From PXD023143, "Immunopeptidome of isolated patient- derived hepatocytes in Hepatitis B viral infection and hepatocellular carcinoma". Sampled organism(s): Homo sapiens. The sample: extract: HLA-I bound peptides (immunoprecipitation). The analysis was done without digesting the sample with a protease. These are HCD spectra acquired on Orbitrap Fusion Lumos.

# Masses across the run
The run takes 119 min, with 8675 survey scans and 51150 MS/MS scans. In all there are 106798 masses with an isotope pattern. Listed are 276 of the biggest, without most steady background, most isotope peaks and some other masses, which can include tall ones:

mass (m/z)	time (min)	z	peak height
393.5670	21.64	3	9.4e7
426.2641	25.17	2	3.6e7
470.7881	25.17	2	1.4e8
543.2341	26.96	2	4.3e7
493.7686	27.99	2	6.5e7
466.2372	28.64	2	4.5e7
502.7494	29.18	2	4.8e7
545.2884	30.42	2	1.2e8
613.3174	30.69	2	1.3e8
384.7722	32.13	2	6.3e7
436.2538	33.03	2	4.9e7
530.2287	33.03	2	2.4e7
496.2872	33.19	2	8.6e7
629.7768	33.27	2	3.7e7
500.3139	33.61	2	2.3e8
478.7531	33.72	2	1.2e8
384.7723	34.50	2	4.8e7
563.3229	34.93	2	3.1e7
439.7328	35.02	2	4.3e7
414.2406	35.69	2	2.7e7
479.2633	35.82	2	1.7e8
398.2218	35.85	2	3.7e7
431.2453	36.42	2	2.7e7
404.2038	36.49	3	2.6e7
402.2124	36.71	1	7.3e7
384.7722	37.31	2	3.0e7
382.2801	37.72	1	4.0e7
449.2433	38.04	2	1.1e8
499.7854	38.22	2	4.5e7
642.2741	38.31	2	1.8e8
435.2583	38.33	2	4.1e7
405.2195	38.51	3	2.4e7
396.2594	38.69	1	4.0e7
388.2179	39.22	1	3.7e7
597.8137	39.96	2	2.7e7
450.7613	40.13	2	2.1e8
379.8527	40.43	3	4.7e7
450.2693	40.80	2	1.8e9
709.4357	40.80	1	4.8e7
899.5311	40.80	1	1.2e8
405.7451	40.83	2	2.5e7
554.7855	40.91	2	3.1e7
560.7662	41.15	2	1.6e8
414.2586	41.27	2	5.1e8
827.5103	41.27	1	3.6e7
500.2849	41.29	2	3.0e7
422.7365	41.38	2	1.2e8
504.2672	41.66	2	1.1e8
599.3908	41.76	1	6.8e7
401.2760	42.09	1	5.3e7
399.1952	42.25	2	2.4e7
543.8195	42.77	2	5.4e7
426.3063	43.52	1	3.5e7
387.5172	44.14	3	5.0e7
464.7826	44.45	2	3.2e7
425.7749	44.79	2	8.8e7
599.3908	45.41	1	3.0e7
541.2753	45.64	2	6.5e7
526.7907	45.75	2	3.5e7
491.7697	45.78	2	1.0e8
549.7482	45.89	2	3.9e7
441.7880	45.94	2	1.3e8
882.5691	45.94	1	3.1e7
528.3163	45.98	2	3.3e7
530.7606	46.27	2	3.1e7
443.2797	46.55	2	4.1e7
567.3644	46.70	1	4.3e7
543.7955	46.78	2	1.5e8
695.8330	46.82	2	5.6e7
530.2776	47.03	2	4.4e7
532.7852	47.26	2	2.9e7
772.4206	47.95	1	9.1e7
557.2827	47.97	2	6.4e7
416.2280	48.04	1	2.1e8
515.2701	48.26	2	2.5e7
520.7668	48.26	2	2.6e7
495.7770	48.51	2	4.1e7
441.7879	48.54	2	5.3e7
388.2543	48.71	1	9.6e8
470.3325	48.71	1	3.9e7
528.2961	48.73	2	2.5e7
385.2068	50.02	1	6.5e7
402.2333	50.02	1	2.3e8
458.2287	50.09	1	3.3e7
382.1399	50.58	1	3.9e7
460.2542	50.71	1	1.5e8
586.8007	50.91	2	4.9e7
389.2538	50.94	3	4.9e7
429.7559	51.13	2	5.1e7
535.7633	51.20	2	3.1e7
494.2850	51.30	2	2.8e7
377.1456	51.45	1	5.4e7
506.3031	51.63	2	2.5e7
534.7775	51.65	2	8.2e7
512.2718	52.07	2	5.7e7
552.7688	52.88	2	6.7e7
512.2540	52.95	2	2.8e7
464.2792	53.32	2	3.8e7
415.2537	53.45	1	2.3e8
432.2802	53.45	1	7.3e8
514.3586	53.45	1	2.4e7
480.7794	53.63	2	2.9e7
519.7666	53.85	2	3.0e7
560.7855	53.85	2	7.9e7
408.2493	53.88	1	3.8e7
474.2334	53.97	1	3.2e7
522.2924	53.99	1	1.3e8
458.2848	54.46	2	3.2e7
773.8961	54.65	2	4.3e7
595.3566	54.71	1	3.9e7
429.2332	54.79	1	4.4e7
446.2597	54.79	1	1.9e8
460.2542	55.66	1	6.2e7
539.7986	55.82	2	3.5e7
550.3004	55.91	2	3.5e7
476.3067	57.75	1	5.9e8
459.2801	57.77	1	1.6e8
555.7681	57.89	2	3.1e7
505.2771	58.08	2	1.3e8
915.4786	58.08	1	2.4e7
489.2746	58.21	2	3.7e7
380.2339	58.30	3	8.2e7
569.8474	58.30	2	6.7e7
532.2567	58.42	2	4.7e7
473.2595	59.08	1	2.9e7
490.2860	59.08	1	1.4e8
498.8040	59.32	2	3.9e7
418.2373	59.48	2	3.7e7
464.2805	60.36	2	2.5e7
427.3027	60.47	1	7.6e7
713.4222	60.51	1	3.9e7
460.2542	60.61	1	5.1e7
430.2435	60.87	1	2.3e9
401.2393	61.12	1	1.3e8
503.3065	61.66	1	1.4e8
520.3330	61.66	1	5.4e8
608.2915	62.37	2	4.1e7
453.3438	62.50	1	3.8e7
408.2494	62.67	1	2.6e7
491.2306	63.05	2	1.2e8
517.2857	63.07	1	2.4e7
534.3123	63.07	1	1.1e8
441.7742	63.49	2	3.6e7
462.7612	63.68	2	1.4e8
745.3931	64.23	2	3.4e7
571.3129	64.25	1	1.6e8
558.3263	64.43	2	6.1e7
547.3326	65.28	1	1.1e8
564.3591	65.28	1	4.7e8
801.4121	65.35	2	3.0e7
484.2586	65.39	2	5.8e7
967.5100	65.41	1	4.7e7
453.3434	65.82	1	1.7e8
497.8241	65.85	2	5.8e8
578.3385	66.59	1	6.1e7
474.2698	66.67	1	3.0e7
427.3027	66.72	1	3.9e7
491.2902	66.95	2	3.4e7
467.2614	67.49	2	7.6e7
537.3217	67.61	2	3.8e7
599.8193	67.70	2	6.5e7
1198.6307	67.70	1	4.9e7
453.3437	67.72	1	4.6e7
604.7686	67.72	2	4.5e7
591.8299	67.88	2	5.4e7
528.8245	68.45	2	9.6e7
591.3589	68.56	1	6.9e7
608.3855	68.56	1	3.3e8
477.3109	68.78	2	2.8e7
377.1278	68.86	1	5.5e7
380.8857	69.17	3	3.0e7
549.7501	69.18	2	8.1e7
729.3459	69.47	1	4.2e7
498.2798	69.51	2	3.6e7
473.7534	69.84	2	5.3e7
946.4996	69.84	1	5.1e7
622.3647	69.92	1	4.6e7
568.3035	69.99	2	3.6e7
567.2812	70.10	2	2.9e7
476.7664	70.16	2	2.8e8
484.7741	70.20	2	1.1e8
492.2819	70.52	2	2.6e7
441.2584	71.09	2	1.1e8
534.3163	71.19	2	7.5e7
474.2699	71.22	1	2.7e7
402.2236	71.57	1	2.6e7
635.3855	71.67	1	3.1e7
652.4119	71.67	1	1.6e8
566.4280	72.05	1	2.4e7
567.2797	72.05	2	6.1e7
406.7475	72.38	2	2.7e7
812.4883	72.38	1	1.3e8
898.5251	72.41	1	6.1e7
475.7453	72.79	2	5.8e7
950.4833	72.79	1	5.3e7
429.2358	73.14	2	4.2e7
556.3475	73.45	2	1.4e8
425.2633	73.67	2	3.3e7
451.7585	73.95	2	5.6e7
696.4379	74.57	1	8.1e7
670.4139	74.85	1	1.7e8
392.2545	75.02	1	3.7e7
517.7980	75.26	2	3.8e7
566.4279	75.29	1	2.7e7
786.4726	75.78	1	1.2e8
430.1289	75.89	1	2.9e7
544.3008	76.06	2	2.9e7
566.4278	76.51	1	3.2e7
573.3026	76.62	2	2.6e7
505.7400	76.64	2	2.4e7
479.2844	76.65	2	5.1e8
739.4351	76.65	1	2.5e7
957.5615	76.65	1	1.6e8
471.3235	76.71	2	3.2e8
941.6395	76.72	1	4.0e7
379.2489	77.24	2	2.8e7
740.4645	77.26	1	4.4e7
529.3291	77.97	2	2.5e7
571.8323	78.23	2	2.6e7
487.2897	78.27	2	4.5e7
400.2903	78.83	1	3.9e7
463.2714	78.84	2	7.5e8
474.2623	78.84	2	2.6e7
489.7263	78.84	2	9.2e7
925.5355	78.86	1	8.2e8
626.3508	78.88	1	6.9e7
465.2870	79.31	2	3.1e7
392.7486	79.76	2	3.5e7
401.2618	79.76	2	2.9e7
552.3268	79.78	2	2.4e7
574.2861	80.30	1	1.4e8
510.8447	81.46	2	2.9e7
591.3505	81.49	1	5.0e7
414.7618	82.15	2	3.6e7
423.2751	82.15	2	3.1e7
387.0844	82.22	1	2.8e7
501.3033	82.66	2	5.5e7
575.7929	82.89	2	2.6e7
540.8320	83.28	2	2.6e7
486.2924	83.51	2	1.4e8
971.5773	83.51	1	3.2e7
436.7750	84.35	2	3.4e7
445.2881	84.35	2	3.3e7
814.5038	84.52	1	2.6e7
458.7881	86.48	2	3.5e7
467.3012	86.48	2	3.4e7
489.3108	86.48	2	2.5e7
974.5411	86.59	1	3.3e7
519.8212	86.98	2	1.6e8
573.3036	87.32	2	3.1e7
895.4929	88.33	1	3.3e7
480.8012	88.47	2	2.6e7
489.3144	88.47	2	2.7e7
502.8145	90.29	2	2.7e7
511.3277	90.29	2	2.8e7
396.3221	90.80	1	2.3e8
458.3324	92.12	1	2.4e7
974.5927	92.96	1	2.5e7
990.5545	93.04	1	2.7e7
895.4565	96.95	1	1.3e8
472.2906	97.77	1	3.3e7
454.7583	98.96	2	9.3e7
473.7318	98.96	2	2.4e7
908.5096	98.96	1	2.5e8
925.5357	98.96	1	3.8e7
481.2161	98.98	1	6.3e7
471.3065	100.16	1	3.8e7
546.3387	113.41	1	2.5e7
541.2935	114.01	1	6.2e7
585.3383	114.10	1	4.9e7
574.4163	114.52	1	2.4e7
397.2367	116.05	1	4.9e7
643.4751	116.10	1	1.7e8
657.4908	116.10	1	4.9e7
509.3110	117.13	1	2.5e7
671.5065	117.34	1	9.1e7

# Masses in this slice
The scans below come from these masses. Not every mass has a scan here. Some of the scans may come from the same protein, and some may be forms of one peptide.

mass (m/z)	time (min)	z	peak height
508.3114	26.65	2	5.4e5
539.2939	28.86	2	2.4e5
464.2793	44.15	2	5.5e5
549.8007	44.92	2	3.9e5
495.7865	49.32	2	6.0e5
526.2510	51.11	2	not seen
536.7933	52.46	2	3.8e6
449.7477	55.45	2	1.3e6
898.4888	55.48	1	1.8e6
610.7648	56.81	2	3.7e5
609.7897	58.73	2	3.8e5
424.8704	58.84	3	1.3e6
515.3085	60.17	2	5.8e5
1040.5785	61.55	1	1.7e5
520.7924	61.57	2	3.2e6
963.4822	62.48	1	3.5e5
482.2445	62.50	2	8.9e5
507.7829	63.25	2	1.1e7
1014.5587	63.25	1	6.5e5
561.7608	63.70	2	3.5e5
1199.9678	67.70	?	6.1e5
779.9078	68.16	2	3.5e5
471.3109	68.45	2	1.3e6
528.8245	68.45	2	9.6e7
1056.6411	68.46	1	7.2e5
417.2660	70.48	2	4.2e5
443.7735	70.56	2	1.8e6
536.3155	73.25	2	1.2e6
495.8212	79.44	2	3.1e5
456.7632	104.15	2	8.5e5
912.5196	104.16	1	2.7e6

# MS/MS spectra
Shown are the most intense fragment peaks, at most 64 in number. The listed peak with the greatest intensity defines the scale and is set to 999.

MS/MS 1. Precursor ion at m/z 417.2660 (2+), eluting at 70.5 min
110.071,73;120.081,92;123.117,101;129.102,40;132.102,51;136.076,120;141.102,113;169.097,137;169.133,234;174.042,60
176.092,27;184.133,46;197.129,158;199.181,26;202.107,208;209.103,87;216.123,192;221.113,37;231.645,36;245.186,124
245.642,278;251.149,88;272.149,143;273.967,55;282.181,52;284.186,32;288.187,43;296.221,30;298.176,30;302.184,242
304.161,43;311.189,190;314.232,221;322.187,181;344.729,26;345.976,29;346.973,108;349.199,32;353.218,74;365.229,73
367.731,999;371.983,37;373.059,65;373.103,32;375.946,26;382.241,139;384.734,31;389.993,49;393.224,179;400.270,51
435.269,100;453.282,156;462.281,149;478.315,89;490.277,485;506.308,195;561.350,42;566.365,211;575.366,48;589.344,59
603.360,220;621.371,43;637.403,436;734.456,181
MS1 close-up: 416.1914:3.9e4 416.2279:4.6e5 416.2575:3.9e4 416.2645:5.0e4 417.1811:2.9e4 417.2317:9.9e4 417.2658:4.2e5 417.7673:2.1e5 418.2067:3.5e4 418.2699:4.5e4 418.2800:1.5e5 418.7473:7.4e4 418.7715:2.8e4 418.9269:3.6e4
Proposed peptide: VPAIAHLI (0.99)
From: Probable serine carboxypeptidase CPVL (CPVL, Q9H3G5)
Assignments: {"132.102": "y1+", "245.186": "y2+", "382.241": "y3+", "453.282": "y4+", "566.365": "y5+", "637.403": "y6+", "734.456": "y7+", "367.731": "y7++", "197.129": "b2+", "589.344": "b6+", "435.269": "y4-H2O+", "169.133": "a2+", "561.350": "a6+", "282.181": "int PAI", "322.187": "int IAH", "353.218": "int PAIA", "393.224": "int AIAH", "490.277": "int PAIAH", "603.360": "int PAIAHL", "110.071": "Imm-H"}

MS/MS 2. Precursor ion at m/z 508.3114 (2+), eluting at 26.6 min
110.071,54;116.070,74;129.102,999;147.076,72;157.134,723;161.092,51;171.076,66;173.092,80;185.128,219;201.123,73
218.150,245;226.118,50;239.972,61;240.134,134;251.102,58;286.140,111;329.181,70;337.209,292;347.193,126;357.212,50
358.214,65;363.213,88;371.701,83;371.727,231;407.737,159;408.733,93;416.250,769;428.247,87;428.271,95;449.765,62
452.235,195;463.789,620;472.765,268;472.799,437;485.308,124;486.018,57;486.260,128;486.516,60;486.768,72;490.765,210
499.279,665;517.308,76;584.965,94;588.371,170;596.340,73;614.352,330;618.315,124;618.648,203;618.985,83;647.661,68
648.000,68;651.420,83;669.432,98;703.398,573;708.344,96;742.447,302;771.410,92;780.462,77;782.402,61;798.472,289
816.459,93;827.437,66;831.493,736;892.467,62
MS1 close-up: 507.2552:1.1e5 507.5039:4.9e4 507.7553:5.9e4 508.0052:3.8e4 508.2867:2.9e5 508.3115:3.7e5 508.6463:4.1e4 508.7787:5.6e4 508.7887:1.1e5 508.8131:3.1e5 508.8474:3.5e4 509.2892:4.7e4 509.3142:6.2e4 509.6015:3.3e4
Proposed peptide: ALKDKIEKA (0.95)
From: Endoplasmin (HSP90B1, P14625) (or a close relative)
Assignments: {"218.150": "y2+", "347.193": "y3+", "588.371": "y5+", "703.398": "y6+", "831.493": "y7+", "416.250": "y7++", "185.128": "b2+", "428.247": "b4+", "669.432": "b6+", "798.472": "b7+", "463.789": "b8++", "201.123": "y2-NH3+", "329.181": "y3-H2O+", "407.737": "y7-NH3++", "651.420": "b6-H2O+", "780.462": "b7-H2O+", "157.134": "a2+", "357.212": "int LKD", "485.308": "int LKDK"}

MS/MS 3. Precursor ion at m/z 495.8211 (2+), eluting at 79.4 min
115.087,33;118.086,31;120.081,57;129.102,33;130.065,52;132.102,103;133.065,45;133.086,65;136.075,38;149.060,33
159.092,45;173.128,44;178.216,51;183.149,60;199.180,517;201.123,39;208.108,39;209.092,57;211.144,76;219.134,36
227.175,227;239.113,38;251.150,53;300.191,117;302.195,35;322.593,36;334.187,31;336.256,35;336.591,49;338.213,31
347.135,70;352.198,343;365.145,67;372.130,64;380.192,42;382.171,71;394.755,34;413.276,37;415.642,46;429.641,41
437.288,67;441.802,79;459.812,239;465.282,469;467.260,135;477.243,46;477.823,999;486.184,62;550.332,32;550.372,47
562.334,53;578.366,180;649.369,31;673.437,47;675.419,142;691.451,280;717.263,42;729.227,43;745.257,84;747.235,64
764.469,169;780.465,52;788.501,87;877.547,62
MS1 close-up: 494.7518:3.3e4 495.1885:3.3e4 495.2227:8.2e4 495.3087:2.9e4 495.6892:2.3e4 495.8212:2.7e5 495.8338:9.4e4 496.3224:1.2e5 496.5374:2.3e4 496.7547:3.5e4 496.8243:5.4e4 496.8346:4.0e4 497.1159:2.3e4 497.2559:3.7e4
Proposed peptide: LLLTHLPLA (0.60) / LLTHLPLAL (0.40)
The fragments do not clearly separate these candidates.
From: Complement C3 (C3, P01024), if the peptide is right
Assignments under the best match: {"300.191": "y3+", "413.276": "y4+", "550.332": "y5+", "764.469": "y7+", "877.547": "y8+", "227.175": "b2+", "578.366": "b5+", "691.451": "b6+", "788.501": "b7+", "394.755": "b7++", "673.437": "b6-H2O+", "199.180": "a2+", "550.372": "a5+", "334.187": "int LTH-H2O", "352.198": "int LTH", "465.282": "int LLTH"}

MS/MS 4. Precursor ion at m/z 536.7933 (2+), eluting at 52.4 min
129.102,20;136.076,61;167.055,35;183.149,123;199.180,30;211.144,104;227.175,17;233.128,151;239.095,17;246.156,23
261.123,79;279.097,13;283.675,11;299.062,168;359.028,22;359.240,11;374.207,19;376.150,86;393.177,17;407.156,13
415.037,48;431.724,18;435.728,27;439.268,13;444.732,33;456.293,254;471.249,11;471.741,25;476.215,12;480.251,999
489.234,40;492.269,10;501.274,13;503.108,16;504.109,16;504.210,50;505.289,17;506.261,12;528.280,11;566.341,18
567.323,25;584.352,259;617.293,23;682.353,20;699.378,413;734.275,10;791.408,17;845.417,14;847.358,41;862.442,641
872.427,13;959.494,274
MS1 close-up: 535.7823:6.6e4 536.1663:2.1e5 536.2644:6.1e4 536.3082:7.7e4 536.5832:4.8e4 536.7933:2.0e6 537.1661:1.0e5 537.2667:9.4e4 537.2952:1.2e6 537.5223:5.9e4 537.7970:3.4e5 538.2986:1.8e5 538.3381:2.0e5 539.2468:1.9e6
Proposed peptide: LPYDQPLRA (0.99)
From: Probable serine carboxypeptidase CPVL (CPVL, Q9H3G5)
Assignments: {"246.156": "y2+", "359.240": "y3+", "456.293": "y4+", "584.352": "y5+", "699.378": "y6+", "862.442": "y7+", "431.724": "y7++", "959.494": "y8+", "480.251": "y8++", "211.144": "b2+", "374.207": "b3+", "489.234": "b4+", "617.293": "b5+", "492.269": "b8++", "439.268": "y4-NH3+", "567.323": "y5-NH3+", "682.353": "y6-NH3+", "845.417": "y7-NH3+", "471.249": "y8-H2O++", "471.741": "y8-NH3++", "183.149": "a2+", "528.280": "parent-NH3++", "233.128": "int PY-CO", "261.123": "int PY", "279.097": "int YD", "376.150": "int PYD", "407.156": "int YDQ", "504.210": "int PYDQ", "136.076": "Imm-Y"}

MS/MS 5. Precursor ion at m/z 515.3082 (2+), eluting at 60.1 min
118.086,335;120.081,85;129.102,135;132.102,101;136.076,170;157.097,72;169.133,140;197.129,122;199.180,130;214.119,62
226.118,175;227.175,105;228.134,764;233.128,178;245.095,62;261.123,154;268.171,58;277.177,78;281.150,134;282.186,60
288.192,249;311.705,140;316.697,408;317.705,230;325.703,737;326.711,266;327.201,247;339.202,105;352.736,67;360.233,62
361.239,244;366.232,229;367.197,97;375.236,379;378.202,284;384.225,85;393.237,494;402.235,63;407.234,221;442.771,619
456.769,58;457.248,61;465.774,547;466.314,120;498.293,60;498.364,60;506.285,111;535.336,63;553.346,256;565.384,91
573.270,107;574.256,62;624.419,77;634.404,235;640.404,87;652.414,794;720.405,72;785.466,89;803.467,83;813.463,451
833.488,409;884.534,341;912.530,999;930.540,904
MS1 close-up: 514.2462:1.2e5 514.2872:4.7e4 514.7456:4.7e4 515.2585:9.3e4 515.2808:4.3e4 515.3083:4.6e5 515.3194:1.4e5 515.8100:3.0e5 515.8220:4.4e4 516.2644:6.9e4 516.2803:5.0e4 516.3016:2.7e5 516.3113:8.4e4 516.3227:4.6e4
Proposed peptide: VPLRVSPYV (0.99)
From: Interferon-induced 35 kDa protein (IFI35, P80217)
Assignments: {"118.086": "y1+", "281.150": "y2+", "378.202": "y3+", "720.405": "y6+", "833.488": "y7+", "930.540": "y8+", "465.774": "y8++", "197.129": "b2+", "466.314": "b4+", "565.384": "b5+", "652.414": "b6+", "326.711": "b6++", "375.236": "b7++", "912.530": "b8+", "456.769": "b8++", "634.404": "b6-H2O+", "317.705": "b6-H2O++", "366.232": "b7-H2O++", "169.133": "a2+", "624.419": "a6+", "884.534": "a8+", "233.128": "int PY-CO", "261.123": "int PY", "553.346": "int PLRVS", "136.076": "Imm-Y"}

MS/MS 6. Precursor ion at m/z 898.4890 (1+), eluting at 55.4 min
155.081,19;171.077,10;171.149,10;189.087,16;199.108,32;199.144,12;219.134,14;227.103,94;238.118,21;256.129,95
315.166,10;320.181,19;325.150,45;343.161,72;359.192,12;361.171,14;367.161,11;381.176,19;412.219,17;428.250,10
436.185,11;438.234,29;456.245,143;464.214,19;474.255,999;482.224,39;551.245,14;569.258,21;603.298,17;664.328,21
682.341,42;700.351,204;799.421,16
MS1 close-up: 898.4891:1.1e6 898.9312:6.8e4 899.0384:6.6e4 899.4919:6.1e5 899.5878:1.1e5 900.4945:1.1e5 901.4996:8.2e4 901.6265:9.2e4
Proposed peptide: VVPEPGTSL (0.99)
From: Dihydropyrimidinase-related protein 2 (DPYSL2, Q16555)
Assignments: {"219.134": "y2+", "320.181": "y3+", "474.255": "y5+", "603.298": "y6+", "700.351": "y7+", "799.421": "y8+", "199.144": "b2+", "359.192": "y4-H2O+", "456.245": "y5-H2O+", "682.341": "y7-H2O+", "171.149": "a2+", "155.081": "int PG", "171.077": "int TS-H2O", "189.087": "int TS", "199.108": "int PE-CO", "227.103": "int PE", "238.118": "int PGT-H2O", "256.129": "int PGT", "343.161": "int PGTS", "381.176": "int PEPG", "482.224": "int PEPGT", "569.258": "int PEPGTS"}

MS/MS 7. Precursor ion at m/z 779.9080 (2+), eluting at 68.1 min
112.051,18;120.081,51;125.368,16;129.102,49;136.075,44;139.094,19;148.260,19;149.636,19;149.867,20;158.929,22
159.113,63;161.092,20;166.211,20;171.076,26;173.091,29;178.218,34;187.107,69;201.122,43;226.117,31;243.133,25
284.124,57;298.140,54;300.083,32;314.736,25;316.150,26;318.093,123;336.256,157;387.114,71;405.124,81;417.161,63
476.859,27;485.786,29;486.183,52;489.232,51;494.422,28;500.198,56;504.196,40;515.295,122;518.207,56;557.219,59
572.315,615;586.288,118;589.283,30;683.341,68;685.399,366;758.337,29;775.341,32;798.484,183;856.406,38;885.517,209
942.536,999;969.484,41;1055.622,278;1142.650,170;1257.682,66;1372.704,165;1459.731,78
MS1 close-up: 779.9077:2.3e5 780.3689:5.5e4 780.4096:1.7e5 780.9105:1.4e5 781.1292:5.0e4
Proposed peptide: VSDDSLGSLLGPRTAA (0.99)
From: Disintegrin and metalloproteinase domain-containing protein 8 (ADAM8, P78325)
Assignments: {"161.092": "y2+", "515.295": "y5+", "572.315": "y6+", "685.399": "y7+", "798.484": "y8+", "885.517": "y9+", "942.536": "y10+", "1055.622": "y11+", "1142.650": "y12+", "1257.682": "y13+", "1372.704": "y14+", "1459.731": "y15+", "187.107": "b2+", "417.161": "b4+", "504.196": "b5+", "284.124": "b3-H2O+", "486.183": "b5-H2O+", "856.406": "b9-H2O+", "969.484": "b10-H2O+", "159.113": "a2+", "173.091": "int TA", "201.122": "int SL", "298.140": "int DSL-H2O", "300.083": "int SDD-H2O", "316.150": "int DSL", "318.093": "int SDD", "405.124": "int SDDS"}

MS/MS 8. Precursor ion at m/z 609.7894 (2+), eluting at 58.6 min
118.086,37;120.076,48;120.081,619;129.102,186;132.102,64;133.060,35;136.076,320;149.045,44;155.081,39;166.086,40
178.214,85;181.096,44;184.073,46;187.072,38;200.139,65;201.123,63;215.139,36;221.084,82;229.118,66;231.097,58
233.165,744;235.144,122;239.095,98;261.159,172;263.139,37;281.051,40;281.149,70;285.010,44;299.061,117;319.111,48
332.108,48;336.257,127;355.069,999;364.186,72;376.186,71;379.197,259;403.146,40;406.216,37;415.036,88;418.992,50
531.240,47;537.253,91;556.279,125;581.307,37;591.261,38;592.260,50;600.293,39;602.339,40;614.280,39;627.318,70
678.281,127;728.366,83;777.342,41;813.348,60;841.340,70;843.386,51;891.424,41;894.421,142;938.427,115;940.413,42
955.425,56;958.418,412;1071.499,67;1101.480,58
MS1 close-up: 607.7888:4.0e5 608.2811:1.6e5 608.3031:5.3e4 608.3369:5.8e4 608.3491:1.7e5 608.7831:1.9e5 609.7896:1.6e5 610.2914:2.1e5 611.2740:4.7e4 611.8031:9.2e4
Proposed peptide: FLDDTAKM(+15.99)YV (0.99)
From: Long-chain fatty acid transport protein 2 (SLC27A2, O14975)
Assignments: {"118.086": "y1+", "281.149": "y2+", "556.279": "y4+", "627.318": "y5+", "728.366": "y6+", "843.386": "y7+", "958.418": "y8+", "1071.499": "y9+", "261.159": "b2+", "376.186": "b3+", "592.260": "b5+", "938.427": "b8+", "1101.480": "b9+", "263.139": "y2-H2O+", "364.186": "y3-CH4SO+", "894.421": "y8-CH4SO+", "940.413": "y8-H2O+", "233.165": "a2+", "200.139": "int AK", "201.123": "int LD-CO", "229.118": "int LD", "332.108": "int DDT", "403.146": "int DDTA", "120.081": "Imm-F", "136.076": "Imm-Y"}

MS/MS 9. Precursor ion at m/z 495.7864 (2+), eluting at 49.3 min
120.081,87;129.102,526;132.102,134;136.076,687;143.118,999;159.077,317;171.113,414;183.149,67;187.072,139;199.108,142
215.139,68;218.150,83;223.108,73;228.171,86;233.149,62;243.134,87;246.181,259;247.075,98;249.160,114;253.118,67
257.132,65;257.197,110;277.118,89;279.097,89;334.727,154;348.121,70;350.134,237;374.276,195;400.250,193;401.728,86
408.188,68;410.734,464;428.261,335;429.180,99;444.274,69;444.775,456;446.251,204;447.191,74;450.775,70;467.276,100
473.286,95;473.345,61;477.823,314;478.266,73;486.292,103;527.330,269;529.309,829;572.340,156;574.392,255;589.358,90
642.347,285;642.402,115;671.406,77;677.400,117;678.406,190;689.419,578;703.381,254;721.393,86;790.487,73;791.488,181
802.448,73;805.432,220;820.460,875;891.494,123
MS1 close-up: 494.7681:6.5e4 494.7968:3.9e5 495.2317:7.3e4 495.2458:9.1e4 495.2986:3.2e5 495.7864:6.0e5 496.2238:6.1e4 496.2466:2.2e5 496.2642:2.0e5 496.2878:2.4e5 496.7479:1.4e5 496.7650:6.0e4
Proposed peptide: GLMDTVKKV (0.99)
From: Glucocorticoid modulatory element-binding protein 1 (GMEB1, Q9Y692)
Assignments: {"246.181": "y2+", "374.276": "y3+", "473.345": "y4+", "574.392": "y5+", "689.419": "y6+", "820.460": "y7+", "410.734": "y7++", "467.276": "y8++", "171.113": "b2+", "228.171": "y2-H2O+", "671.406": "y6-H2O+", "802.448": "y7-H2O+", "401.728": "y7-H2O++", "143.118": "a2+", "348.121": "int MDT", "447.191": "int MDTV"}

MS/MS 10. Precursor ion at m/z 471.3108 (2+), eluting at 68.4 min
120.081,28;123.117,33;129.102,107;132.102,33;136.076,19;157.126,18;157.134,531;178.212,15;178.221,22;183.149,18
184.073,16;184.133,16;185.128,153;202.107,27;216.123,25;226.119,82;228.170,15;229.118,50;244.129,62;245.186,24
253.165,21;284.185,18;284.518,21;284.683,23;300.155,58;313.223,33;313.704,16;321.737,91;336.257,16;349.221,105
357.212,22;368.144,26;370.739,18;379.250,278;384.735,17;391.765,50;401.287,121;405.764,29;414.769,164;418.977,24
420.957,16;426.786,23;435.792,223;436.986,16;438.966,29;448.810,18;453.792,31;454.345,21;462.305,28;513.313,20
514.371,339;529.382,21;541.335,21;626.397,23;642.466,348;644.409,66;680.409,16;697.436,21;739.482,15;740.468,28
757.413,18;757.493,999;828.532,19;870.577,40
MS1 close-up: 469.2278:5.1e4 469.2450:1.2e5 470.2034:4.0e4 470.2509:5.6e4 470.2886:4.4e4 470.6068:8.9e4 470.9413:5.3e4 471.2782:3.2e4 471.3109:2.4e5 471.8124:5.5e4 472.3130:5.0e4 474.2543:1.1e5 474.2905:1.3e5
Proposed peptide: ALDKIRLI (0.99)
From: Endoplasmin (HSP90B1, P14625)
Assignments: {"132.102": "y1+", "245.186": "y2+", "401.287": "y3+", "514.371": "y4+", "642.466": "y5+", "321.737": "y5++", "757.493": "y6+", "379.250": "y6++", "870.577": "y7+", "435.792": "y7++", "185.128": "b2+", "300.155": "b3+", "541.335": "b5+", "697.436": "b6+", "349.221": "b6++", "405.764": "b7++", "313.223": "y5-NH3++", "739.482": "y6-H2O+", "740.468": "y6-NH3+", "370.739": "y6-NH3++", "426.786": "y7-H2O++", "680.409": "b6-NH3+", "157.134": "a2+", "462.305": "parent-H2O++", "229.118": "int LD", "244.129": "int DK", "357.212": "int LDK", "513.313": "int DKIR"}

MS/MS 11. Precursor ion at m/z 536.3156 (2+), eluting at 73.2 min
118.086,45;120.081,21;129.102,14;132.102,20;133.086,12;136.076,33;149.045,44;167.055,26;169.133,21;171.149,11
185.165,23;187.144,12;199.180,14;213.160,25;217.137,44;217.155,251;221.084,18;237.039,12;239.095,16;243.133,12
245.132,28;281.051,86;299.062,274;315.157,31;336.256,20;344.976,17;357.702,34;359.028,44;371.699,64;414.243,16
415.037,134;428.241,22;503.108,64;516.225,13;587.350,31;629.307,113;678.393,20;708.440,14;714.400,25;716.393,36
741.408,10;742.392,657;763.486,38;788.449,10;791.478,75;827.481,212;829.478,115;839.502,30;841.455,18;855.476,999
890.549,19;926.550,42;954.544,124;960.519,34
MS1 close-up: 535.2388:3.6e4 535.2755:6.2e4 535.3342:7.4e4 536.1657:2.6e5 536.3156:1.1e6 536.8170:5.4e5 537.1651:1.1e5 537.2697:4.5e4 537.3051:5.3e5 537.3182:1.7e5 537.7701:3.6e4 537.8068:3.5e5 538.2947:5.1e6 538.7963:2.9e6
Proposed peptide: M(+15.99)PRDILIVV (0.99)
From: Glycine amidinotransferase, mitochondrial (GATM, P50440)
Assignments: {"118.086": "y1+", "217.155": "y2+", "516.225": "b4+", "629.307": "b5+", "315.157": "b5++", "742.392": "b6+", "371.699": "b6++", "855.476": "b7+", "428.241": "b7++", "954.544": "b8+", "678.393": "b6-CH4SO+", "791.478": "b7-CH4SO+", "890.549": "b8-CH4SO+", "714.400": "a6+", "827.481": "a7+", "926.550": "a8+", "185.165": "int IV-CO", "213.160": "int IV", "708.440": "int PRDILI"}

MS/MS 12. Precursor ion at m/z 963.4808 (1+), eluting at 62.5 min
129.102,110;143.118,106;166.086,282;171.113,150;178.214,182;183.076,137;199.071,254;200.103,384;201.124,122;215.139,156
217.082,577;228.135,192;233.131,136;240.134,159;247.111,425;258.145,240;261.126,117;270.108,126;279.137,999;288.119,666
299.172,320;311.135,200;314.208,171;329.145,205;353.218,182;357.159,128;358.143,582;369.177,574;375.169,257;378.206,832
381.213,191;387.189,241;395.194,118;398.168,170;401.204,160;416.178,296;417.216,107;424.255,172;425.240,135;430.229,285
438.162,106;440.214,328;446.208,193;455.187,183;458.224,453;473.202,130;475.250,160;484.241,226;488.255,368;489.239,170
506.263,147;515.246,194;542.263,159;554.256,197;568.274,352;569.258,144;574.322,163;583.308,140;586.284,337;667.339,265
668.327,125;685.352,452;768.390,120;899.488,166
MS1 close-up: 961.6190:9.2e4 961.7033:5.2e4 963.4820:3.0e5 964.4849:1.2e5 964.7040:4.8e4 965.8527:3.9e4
Proposed peptide: GLSEAQVM(+15.99)L (0.99)
From: Kinesin light chain 4 (KLC4, Q9NSK0)
Assignments: {"279.137": "y2+", "378.206": "y3+", "506.263": "y4+", "171.113": "b2+", "258.145": "b3+", "387.189": "b4+", "458.224": "b5+", "586.284": "b6+", "685.352": "b7+", "215.139": "y2-CH4SO+", "261.126": "y2-H2O+", "314.208": "y3-CH4SO+", "488.255": "y4-H2O+", "489.239": "y4-NH3+", "369.177": "b4-H2O+", "440.214": "b5-H2O+", "568.274": "b6-H2O+", "569.258": "b6-NH3+", "667.339": "b7-H2O+", "668.327": "b7-NH3+", "768.390": "b8-CH4SO+", "143.118": "a2+", "430.229": "a5+", "899.488": "parent-CH4SO+", "270.108": "int SEA-H2O", "288.119": "int SEA", "299.172": "int AQV", "311.135": "int EAQ-H2O", "329.145": "int EAQ", "375.169": "int QVM(+15.99)", "401.204": "int LSEA", "416.178": "int SEAQ", "446.208": "int AQVM(+15.99)"}

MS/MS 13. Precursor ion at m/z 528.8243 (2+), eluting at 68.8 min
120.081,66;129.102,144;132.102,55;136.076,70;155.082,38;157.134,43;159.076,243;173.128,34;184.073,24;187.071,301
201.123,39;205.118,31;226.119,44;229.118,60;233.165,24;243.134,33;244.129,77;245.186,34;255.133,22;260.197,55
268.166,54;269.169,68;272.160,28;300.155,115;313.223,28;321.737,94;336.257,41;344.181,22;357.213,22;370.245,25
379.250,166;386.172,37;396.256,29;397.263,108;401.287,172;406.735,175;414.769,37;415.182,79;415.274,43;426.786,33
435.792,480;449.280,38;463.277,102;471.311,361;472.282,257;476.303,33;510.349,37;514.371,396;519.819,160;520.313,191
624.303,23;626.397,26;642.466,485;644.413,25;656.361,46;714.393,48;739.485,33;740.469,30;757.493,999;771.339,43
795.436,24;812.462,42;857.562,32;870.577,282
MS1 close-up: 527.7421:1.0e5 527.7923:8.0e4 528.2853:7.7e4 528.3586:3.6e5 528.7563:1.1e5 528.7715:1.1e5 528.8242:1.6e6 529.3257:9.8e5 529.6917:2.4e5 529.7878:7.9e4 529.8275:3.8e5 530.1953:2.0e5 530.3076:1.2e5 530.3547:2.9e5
Against scan 10, the neutral mass is about 115.03 Da heavier. Recurring here: that scan's y3+, y4+, y5+, y5++, y6+, y6++, y7+ and y7++. Shifted by that mass, divided by the ion's charge: scan 10's b2+ to 300.155 (b3+ here), b3+ to 415.182 (b4+ here), b5+ to 656.361 (b6+ here), b6+ to 812.462 (b7+ here), b6++ to 406.735 (b7++ here).
Proposed peptide: DALDKIRLI (0.99)
From: Endoplasmin (HSP90B1, P14625)
Assignments: {"132.102": "y1+", "245.186": "y2+", "401.287": "y3+", "514.371": "y4+", "642.466": "y5+", "321.737": "y5++", "757.493": "y6+", "379.250": "y6++", "870.577": "y7+", "435.792": "y7++", "471.311": "y8++", "187.071": "b2+", "300.155": "b3+", "415.182": "b4+", "656.361": "b6+", "812.462": "b7+", "406.735": "b7++", "463.277": "b8++", "313.223": "y5-NH3++", "739.485": "y6-H2O+", "740.469": "y6-NH3+", "370.245": "y6-H2O++", "426.786": "y7-H2O++", "795.436": "b7-NH3+", "159.076": "a2+", "272.160": "a3+", "519.819": "parent-H2O++", "520.313": "parent-NH3++", "201.123": "int LD-CO", "229.118": "int LD", "244.129": "int DK", "357.213": "int LDK"}

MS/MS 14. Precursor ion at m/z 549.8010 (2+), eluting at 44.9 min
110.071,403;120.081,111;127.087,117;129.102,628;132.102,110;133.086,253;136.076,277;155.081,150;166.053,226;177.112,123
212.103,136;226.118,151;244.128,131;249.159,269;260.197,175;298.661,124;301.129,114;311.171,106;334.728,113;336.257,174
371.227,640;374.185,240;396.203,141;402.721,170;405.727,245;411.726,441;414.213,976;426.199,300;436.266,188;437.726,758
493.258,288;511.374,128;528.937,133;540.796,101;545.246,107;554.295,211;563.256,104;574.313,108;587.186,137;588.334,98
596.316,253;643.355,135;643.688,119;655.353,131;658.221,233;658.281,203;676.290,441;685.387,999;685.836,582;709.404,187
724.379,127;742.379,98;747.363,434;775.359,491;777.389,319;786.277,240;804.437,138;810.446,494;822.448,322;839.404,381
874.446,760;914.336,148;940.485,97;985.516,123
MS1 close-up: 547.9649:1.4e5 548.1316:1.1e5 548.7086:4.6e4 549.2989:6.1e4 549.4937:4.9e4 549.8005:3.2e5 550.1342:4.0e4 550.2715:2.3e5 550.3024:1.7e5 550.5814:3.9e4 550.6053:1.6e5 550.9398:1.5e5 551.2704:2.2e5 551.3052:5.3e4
Proposed peptide: IYHPNVDKL (0.99)
From: Ubiquitin-conjugating enzyme E2 N (UBE2N, P61088) (or a close relative)
Assignments: {"132.102": "y1+", "260.197": "y2+", "588.334": "y5+", "685.387": "y6+", "822.448": "y7+", "411.726": "y7++", "985.516": "y8+", "493.258": "y8++", "414.213": "b3+", "724.379": "b6+", "839.404": "b7+", "804.437": "y7-H2O+", "402.721": "y7-H2O++", "396.203": "b3-H2O+", "249.159": "a2+", "540.796": "parent-H2O++", "311.171": "int PNV", "426.199": "int PNVD", "554.295": "int PNVDK", "110.071": "Imm-H", "136.076": "Imm-Y"}

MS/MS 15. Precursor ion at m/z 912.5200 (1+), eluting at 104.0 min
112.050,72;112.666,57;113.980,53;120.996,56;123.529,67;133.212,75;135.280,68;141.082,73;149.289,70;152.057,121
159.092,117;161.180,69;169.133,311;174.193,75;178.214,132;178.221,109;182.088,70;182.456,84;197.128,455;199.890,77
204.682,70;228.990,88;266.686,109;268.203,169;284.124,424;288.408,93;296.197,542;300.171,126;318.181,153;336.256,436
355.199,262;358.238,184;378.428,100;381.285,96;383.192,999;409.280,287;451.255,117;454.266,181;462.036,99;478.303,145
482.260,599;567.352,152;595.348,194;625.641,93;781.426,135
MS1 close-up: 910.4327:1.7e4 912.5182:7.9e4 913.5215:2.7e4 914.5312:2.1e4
Proposed peptide: DAPVVLWL (0.98)
From: Probable serine carboxypeptidase CPVL (CPVL, Q9H3G5)
Assignments: {"318.181": "y2+", "284.124": "b3+", "383.192": "b4+", "482.260": "b5+", "595.348": "b6+", "781.426": "b7+", "300.171": "y2-H2O+", "355.199": "a4+", "454.266": "a5+", "567.352": "a6+", "296.197": "int PVV", "409.280": "int PVVL", "159.092": "Imm-W"}

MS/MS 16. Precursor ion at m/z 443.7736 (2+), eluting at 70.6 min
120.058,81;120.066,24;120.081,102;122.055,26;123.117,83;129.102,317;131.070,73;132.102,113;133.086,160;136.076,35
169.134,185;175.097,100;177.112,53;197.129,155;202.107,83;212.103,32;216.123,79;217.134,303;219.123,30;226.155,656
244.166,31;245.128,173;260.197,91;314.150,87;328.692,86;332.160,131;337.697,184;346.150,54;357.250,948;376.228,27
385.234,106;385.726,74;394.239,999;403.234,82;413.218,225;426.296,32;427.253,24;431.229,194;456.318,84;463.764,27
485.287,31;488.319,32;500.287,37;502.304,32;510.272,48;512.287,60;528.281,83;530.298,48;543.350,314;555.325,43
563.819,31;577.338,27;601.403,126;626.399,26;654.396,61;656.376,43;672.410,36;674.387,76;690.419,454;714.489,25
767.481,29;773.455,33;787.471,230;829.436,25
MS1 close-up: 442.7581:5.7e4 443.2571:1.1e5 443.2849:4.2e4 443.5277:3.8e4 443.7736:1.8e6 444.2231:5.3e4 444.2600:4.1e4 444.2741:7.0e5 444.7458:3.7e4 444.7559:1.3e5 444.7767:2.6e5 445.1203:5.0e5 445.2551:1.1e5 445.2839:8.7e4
Proposed peptide: VPFSVPKI (0.99)
From: Interferon-induced 35 kDa protein (IFI35, P80217)
Assignments: {"132.102": "y1+", "260.197": "y2+", "357.250": "y3+", "456.318": "y4+", "543.350": "y5+", "690.419": "y6+", "787.471": "y7+", "394.239": "y7++", "197.129": "b2+", "431.229": "b4+", "530.298": "b5+", "672.410": "y6-H2O+", "385.234": "y7-H2O++", "385.726": "y7-NH3++", "413.218": "b4-H2O+", "512.287": "b5-H2O+", "169.134": "a2+", "403.234": "a4+", "502.304": "a5+", "217.134": "int PF-CO", "226.155": "int PK", "245.128": "int PF", "314.150": "int PFS-H2O", "332.160": "int PFS", "528.281": "int PFSVP", "656.376": "int PFSVPK", "120.081": "Imm-F"}

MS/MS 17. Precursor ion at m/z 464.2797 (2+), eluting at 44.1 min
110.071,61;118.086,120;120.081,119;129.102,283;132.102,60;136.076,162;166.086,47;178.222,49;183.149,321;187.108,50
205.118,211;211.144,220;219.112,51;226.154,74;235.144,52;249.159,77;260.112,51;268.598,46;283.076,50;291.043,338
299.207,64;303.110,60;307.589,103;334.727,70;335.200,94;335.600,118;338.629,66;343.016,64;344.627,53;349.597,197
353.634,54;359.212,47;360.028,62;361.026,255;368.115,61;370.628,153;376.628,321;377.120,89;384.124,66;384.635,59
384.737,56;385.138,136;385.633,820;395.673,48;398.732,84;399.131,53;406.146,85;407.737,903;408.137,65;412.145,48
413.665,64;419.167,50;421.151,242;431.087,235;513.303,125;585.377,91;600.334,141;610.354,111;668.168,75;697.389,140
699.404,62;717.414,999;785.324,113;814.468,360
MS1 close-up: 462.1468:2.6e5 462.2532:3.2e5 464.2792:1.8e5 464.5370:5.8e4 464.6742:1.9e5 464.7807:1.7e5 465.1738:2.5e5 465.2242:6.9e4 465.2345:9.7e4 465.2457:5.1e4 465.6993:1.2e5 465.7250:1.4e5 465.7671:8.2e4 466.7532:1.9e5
Proposed peptide: IPPKSSLSV (0.90)
From: Complement C3 (C3, P01024)
Assignments: {"118.086": "y1+", "205.118": "y2+", "717.414": "y7+", "359.212": "y7++", "814.468": "y8+", "407.737": "y8++", "211.144": "b2+", "610.354": "b6+", "187.108": "y2-H2O+", "699.404": "y7-H2O+", "398.732": "y8-H2O++", "183.149": "a2+", "513.303": "int PKSSL", "600.334": "int PKSSLS"}

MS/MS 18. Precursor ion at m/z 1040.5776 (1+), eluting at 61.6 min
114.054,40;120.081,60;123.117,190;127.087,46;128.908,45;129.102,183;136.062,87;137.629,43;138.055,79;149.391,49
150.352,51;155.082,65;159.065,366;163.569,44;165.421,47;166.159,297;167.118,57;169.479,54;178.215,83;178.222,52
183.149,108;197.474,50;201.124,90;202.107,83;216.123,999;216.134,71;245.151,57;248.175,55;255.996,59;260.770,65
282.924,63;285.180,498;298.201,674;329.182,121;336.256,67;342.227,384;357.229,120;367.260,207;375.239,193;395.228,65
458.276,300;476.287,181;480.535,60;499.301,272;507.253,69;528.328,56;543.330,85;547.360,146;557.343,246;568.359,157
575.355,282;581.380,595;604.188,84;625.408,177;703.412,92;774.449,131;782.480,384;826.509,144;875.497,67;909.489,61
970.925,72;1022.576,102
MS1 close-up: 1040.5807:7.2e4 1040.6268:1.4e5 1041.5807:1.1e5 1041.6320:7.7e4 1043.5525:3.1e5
Proposed peptide: KFVTVQATF (0.99)
From: Complement C3 (C3, P01024)
Assignments: {"375.239": "b3+", "476.287": "b4+", "575.355": "b5+", "703.412": "b6+", "774.449": "b7+", "875.497": "b8+", "458.276": "b4-H2O+", "557.343": "b5-H2O+", "248.175": "a2+", "547.360": "a5+", "1022.576": "parent-H2O+", "120.081": "Imm-F"}

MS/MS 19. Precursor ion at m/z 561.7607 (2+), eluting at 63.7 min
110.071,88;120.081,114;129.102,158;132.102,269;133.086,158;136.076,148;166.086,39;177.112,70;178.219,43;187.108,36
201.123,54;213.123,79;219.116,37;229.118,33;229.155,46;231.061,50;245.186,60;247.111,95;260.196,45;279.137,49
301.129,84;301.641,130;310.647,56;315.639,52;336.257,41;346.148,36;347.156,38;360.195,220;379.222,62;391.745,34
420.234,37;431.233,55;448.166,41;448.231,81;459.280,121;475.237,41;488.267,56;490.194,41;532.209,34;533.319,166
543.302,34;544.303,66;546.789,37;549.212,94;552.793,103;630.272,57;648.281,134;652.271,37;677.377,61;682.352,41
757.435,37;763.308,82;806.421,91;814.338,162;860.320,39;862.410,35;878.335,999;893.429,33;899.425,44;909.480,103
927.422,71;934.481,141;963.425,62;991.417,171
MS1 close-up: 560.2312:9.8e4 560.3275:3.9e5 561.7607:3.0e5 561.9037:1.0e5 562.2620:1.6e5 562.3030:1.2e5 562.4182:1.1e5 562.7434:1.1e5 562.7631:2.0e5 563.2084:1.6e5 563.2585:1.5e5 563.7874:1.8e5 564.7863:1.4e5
Proposed peptide: HYM(+15.99)TVDDLL (0.99)
From: Liprin-beta-1 (PPFIBP1, Q86W92)
Assignments: {"132.102": "y1+", "245.186": "y2+", "475.237": "y4+", "301.129": "b2+", "448.166": "b3+", "549.212": "b4+", "648.281": "b5+", "763.308": "b6+", "878.335": "b7+", "991.417": "b8+", "630.272": "b5-H2O+", "315.639": "b5-H2O++", "814.338": "b7-CH4SO+", "860.320": "b7-H2O+", "927.422": "b8-CH4SO+", "963.425": "a8+", "201.123": "int TV", "229.118": "int DL", "231.061": "int DD", "110.071": "Imm-H", "136.076": "Imm-Y"}

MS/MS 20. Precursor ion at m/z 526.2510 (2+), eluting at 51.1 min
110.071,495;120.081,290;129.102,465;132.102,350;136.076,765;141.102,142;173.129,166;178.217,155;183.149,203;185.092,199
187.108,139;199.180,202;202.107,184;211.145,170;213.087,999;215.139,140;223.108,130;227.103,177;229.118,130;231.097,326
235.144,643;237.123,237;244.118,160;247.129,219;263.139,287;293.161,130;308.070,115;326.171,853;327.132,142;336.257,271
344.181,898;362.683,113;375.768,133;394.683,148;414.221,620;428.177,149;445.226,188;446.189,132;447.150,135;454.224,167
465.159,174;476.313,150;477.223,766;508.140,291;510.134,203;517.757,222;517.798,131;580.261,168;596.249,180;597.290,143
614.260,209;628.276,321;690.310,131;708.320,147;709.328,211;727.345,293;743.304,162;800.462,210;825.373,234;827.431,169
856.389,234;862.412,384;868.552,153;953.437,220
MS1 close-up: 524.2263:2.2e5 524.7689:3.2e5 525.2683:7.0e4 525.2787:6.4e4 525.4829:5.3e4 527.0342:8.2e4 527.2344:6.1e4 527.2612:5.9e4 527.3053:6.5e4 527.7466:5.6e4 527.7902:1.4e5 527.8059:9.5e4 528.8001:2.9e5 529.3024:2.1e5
Proposed peptide: YVTESQPDL (0.99)
From: Translation initiation factor eIF2B subunit alpha (EIF2B1, Q14232)
Assignments: {"132.102": "y1+", "247.129": "y2+", "344.181": "y3+", "263.139": "b2+", "580.261": "b5+", "708.320": "b6+", "229.118": "y2-H2O+", "326.171": "y3-H2O+", "690.310": "b6-H2O+", "235.144": "a2+", "428.177": "int SQPD", "446.189": "int TESQ", "136.076": "Imm-Y"}

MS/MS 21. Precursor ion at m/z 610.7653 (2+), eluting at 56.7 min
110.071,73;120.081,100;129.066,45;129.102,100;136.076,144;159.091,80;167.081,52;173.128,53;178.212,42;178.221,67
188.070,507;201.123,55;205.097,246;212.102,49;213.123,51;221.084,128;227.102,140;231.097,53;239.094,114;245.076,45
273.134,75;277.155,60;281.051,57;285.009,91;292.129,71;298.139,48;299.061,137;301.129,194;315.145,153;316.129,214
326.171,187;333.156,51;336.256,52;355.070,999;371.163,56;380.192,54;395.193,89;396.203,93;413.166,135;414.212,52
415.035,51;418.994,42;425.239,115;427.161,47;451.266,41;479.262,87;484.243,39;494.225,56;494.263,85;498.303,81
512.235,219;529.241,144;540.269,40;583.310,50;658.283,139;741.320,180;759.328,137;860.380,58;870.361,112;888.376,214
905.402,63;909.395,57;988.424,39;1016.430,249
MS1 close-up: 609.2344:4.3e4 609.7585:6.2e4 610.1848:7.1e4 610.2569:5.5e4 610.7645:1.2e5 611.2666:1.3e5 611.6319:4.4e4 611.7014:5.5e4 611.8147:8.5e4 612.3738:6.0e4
Proposed peptide: HYLDETEQW (0.99)
From: Complement C3 (C3, P01024)
Assignments: {"205.097": "y1+", "333.156": "y2+", "301.129": "b2+", "414.212": "b3+", "529.241": "b4+", "658.283": "b5+", "759.328": "b6+", "888.376": "b7+", "1016.430": "b8+", "315.145": "y2-H2O+", "316.129": "y2-NH3+", "396.203": "b3-H2O+", "741.320": "b6-H2O+", "371.163": "b6-H2O++", "870.361": "b7-H2O+", "273.134": "a2+", "860.380": "a7+", "110.071": "Imm-H", "136.076": "Imm-Y", "159.091": "Imm-W"}

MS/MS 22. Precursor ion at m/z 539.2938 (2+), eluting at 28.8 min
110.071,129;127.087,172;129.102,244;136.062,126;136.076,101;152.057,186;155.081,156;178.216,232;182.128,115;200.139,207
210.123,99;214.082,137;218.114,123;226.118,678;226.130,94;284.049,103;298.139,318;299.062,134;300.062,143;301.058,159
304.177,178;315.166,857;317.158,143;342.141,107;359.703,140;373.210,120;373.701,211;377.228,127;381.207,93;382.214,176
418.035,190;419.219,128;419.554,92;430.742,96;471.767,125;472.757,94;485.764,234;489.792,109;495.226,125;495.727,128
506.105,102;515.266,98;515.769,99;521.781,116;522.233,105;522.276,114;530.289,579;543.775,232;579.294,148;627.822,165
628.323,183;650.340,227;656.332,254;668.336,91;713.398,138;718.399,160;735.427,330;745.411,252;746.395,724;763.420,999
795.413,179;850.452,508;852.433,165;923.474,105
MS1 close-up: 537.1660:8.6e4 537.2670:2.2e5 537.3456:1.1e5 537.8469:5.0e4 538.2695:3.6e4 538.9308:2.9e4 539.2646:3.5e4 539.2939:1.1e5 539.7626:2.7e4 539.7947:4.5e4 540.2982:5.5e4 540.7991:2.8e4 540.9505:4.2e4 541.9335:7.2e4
Proposed peptide: QVHREIPQA (0.99)
From: Catenin delta-1 (CTNND1, O60716)
Assignments: {"218.114": "y2+", "315.166": "y3+", "713.398": "y6+", "850.452": "y7+", "650.340": "b5+", "763.420": "b6+", "382.214": "b6++", "430.742": "b7++", "298.139": "y3-NH3+", "210.123": "b2-H2O+", "317.158": "b5-NH3++", "745.411": "b6-H2O+", "746.395": "b6-NH3+", "373.210": "b6-H2O++", "373.701": "b6-NH3++", "485.764": "b8-H2O++", "200.139": "a2+", "735.427": "a6+", "530.289": "parent-H2O++", "226.118": "int PQ", "522.276": "int VHRE", "110.071": "Imm-H"}

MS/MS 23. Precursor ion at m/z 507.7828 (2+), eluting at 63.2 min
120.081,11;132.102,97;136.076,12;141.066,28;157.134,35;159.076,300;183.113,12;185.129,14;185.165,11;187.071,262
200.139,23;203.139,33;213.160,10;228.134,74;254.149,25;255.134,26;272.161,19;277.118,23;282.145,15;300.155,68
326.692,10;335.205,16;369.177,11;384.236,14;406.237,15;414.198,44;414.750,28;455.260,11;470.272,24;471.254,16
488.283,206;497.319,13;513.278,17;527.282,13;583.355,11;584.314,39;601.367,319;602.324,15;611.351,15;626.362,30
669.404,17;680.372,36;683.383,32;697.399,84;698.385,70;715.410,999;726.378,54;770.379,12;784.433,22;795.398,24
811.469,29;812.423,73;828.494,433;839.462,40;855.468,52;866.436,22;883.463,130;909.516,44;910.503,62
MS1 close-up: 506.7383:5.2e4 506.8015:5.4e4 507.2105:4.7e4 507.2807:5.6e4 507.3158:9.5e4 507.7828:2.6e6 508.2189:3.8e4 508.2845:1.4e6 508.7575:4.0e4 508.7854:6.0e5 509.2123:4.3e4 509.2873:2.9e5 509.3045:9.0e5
Proposed peptide: DALNIREAI (0.99)
From: Actin-histidine N-methyltransferase (SETD3, Q86TU7)
Assignments: {"132.102": "y1+", "203.139": "y2+", "488.283": "y4+", "601.367": "y5+", "715.410": "y6+", "828.494": "y7+", "414.750": "y7++", "187.071": "b2+", "300.155": "b3+", "414.198": "b4+", "527.282": "b5+", "683.383": "b6+", "812.423": "b7+", "883.463": "b8+", "185.129": "y2-H2O+", "470.272": "y4-H2O+", "471.254": "y4-NH3+", "583.355": "y5-H2O+", "697.399": "y6-H2O+", "698.385": "y6-NH3+", "811.469": "y7-NH3+", "406.237": "y7-NH3++", "282.145": "b3-H2O+", "795.398": "b7-NH3+", "866.436": "b8-NH3+", "159.076": "a2+", "272.161": "a3+", "784.433": "a7+", "855.468": "a8+", "200.139": "int LN-CO", "228.134": "int LN", "384.236": "int NIR", "497.319": "int LNIR", "513.278": "int NIRE"}

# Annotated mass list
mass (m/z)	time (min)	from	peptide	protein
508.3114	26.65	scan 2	ALKDKIEKA	HSP90B1 (or a close relative)
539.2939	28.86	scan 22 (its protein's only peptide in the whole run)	QVHREIPQA	CTNND1 (rests on one peptide)
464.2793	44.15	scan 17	IPPKSSLSV	C3
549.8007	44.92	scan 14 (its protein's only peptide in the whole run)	IYHPNVDKL	UBE2N (or a close relative) (rests on one peptide)
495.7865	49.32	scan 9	GLMDTVKKV	GMEB1
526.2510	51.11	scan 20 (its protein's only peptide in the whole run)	YVTESQPDL	EIF2B1 (rests on one peptide)
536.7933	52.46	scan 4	LPYDQPLRA	CPVL
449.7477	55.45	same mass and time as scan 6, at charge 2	VVPEPGTSL	DPYSL2
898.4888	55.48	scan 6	VVPEPGTSL	DPYSL2
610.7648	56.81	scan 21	HYLDETEQW	C3
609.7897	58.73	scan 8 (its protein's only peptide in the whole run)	FLDDTAKM(+15.99)YV	SLC27A2 (rests on one peptide)
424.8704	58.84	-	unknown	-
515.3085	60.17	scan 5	VPLRVSPYV	IFI35
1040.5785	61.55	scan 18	KFVTVQATF	C3
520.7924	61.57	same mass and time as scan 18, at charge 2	KFVTVQATF	C3
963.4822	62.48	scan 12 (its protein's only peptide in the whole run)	GLSEAQVM(+15.99)L	KLC4 (rests on one peptide)
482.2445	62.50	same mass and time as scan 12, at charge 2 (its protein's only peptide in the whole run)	GLSEAQVM(+15.99)L	KLC4 (rests on one peptide)
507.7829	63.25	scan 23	DALNIREAI	SETD3
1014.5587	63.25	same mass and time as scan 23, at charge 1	DALNIREAI	SETD3
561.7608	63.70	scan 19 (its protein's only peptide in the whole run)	HYM(+15.99)TVDDLL	PPFIBP1 (rests on one peptide)
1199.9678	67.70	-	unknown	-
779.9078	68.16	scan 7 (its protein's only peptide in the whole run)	VSDDSLGSLLGPRTAA	ADAM8 (rests on one peptide)
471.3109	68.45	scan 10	ALDKIRLI	HSP90B1
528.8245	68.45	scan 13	DALDKIRLI	HSP90B1
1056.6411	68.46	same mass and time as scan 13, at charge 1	DALDKIRLI	HSP90B1
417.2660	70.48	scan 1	VPAIAHLI	CPVL
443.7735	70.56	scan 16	VPFSVPKI	IFI35
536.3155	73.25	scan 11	M(+15.99)PRDILIVV	GATM
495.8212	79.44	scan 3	LLLTHLPLA (uncertain)	C3, if the peptide is right
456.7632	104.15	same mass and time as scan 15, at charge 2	DAPVVLWL	CPVL
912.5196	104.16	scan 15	DAPVVLWL	CPVL

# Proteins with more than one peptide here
- Scans 1, 4 and 15: 3 peptides of Probable serine carboxypeptidase CPVL (CPVL, Q9H3G5). These scans cover residues 101-108, 210-217 and 450-458 of its 476 residues.
- Scans 2, 10 and 13: 3 peptides of Endoplasmin (HSP90B1, P14625). These scans cover residues 110-118 and 626-634 of its 803 residues. 1 of the peptides could also come from a close relative.
- Scans 5 and 16: 2 peptides of Interferon-induced 35 kDa protein (IFI35, P80217). These scans cover residues 41-48 and 207-215 of its 286 residues.
- Scans 17, 18 and 21: 3 peptides of Complement C3 (C3, P01024). These scans cover residues 104-112, 888-896 and 1026-1034 of its 1663 residues. Scan 3 may belong here too.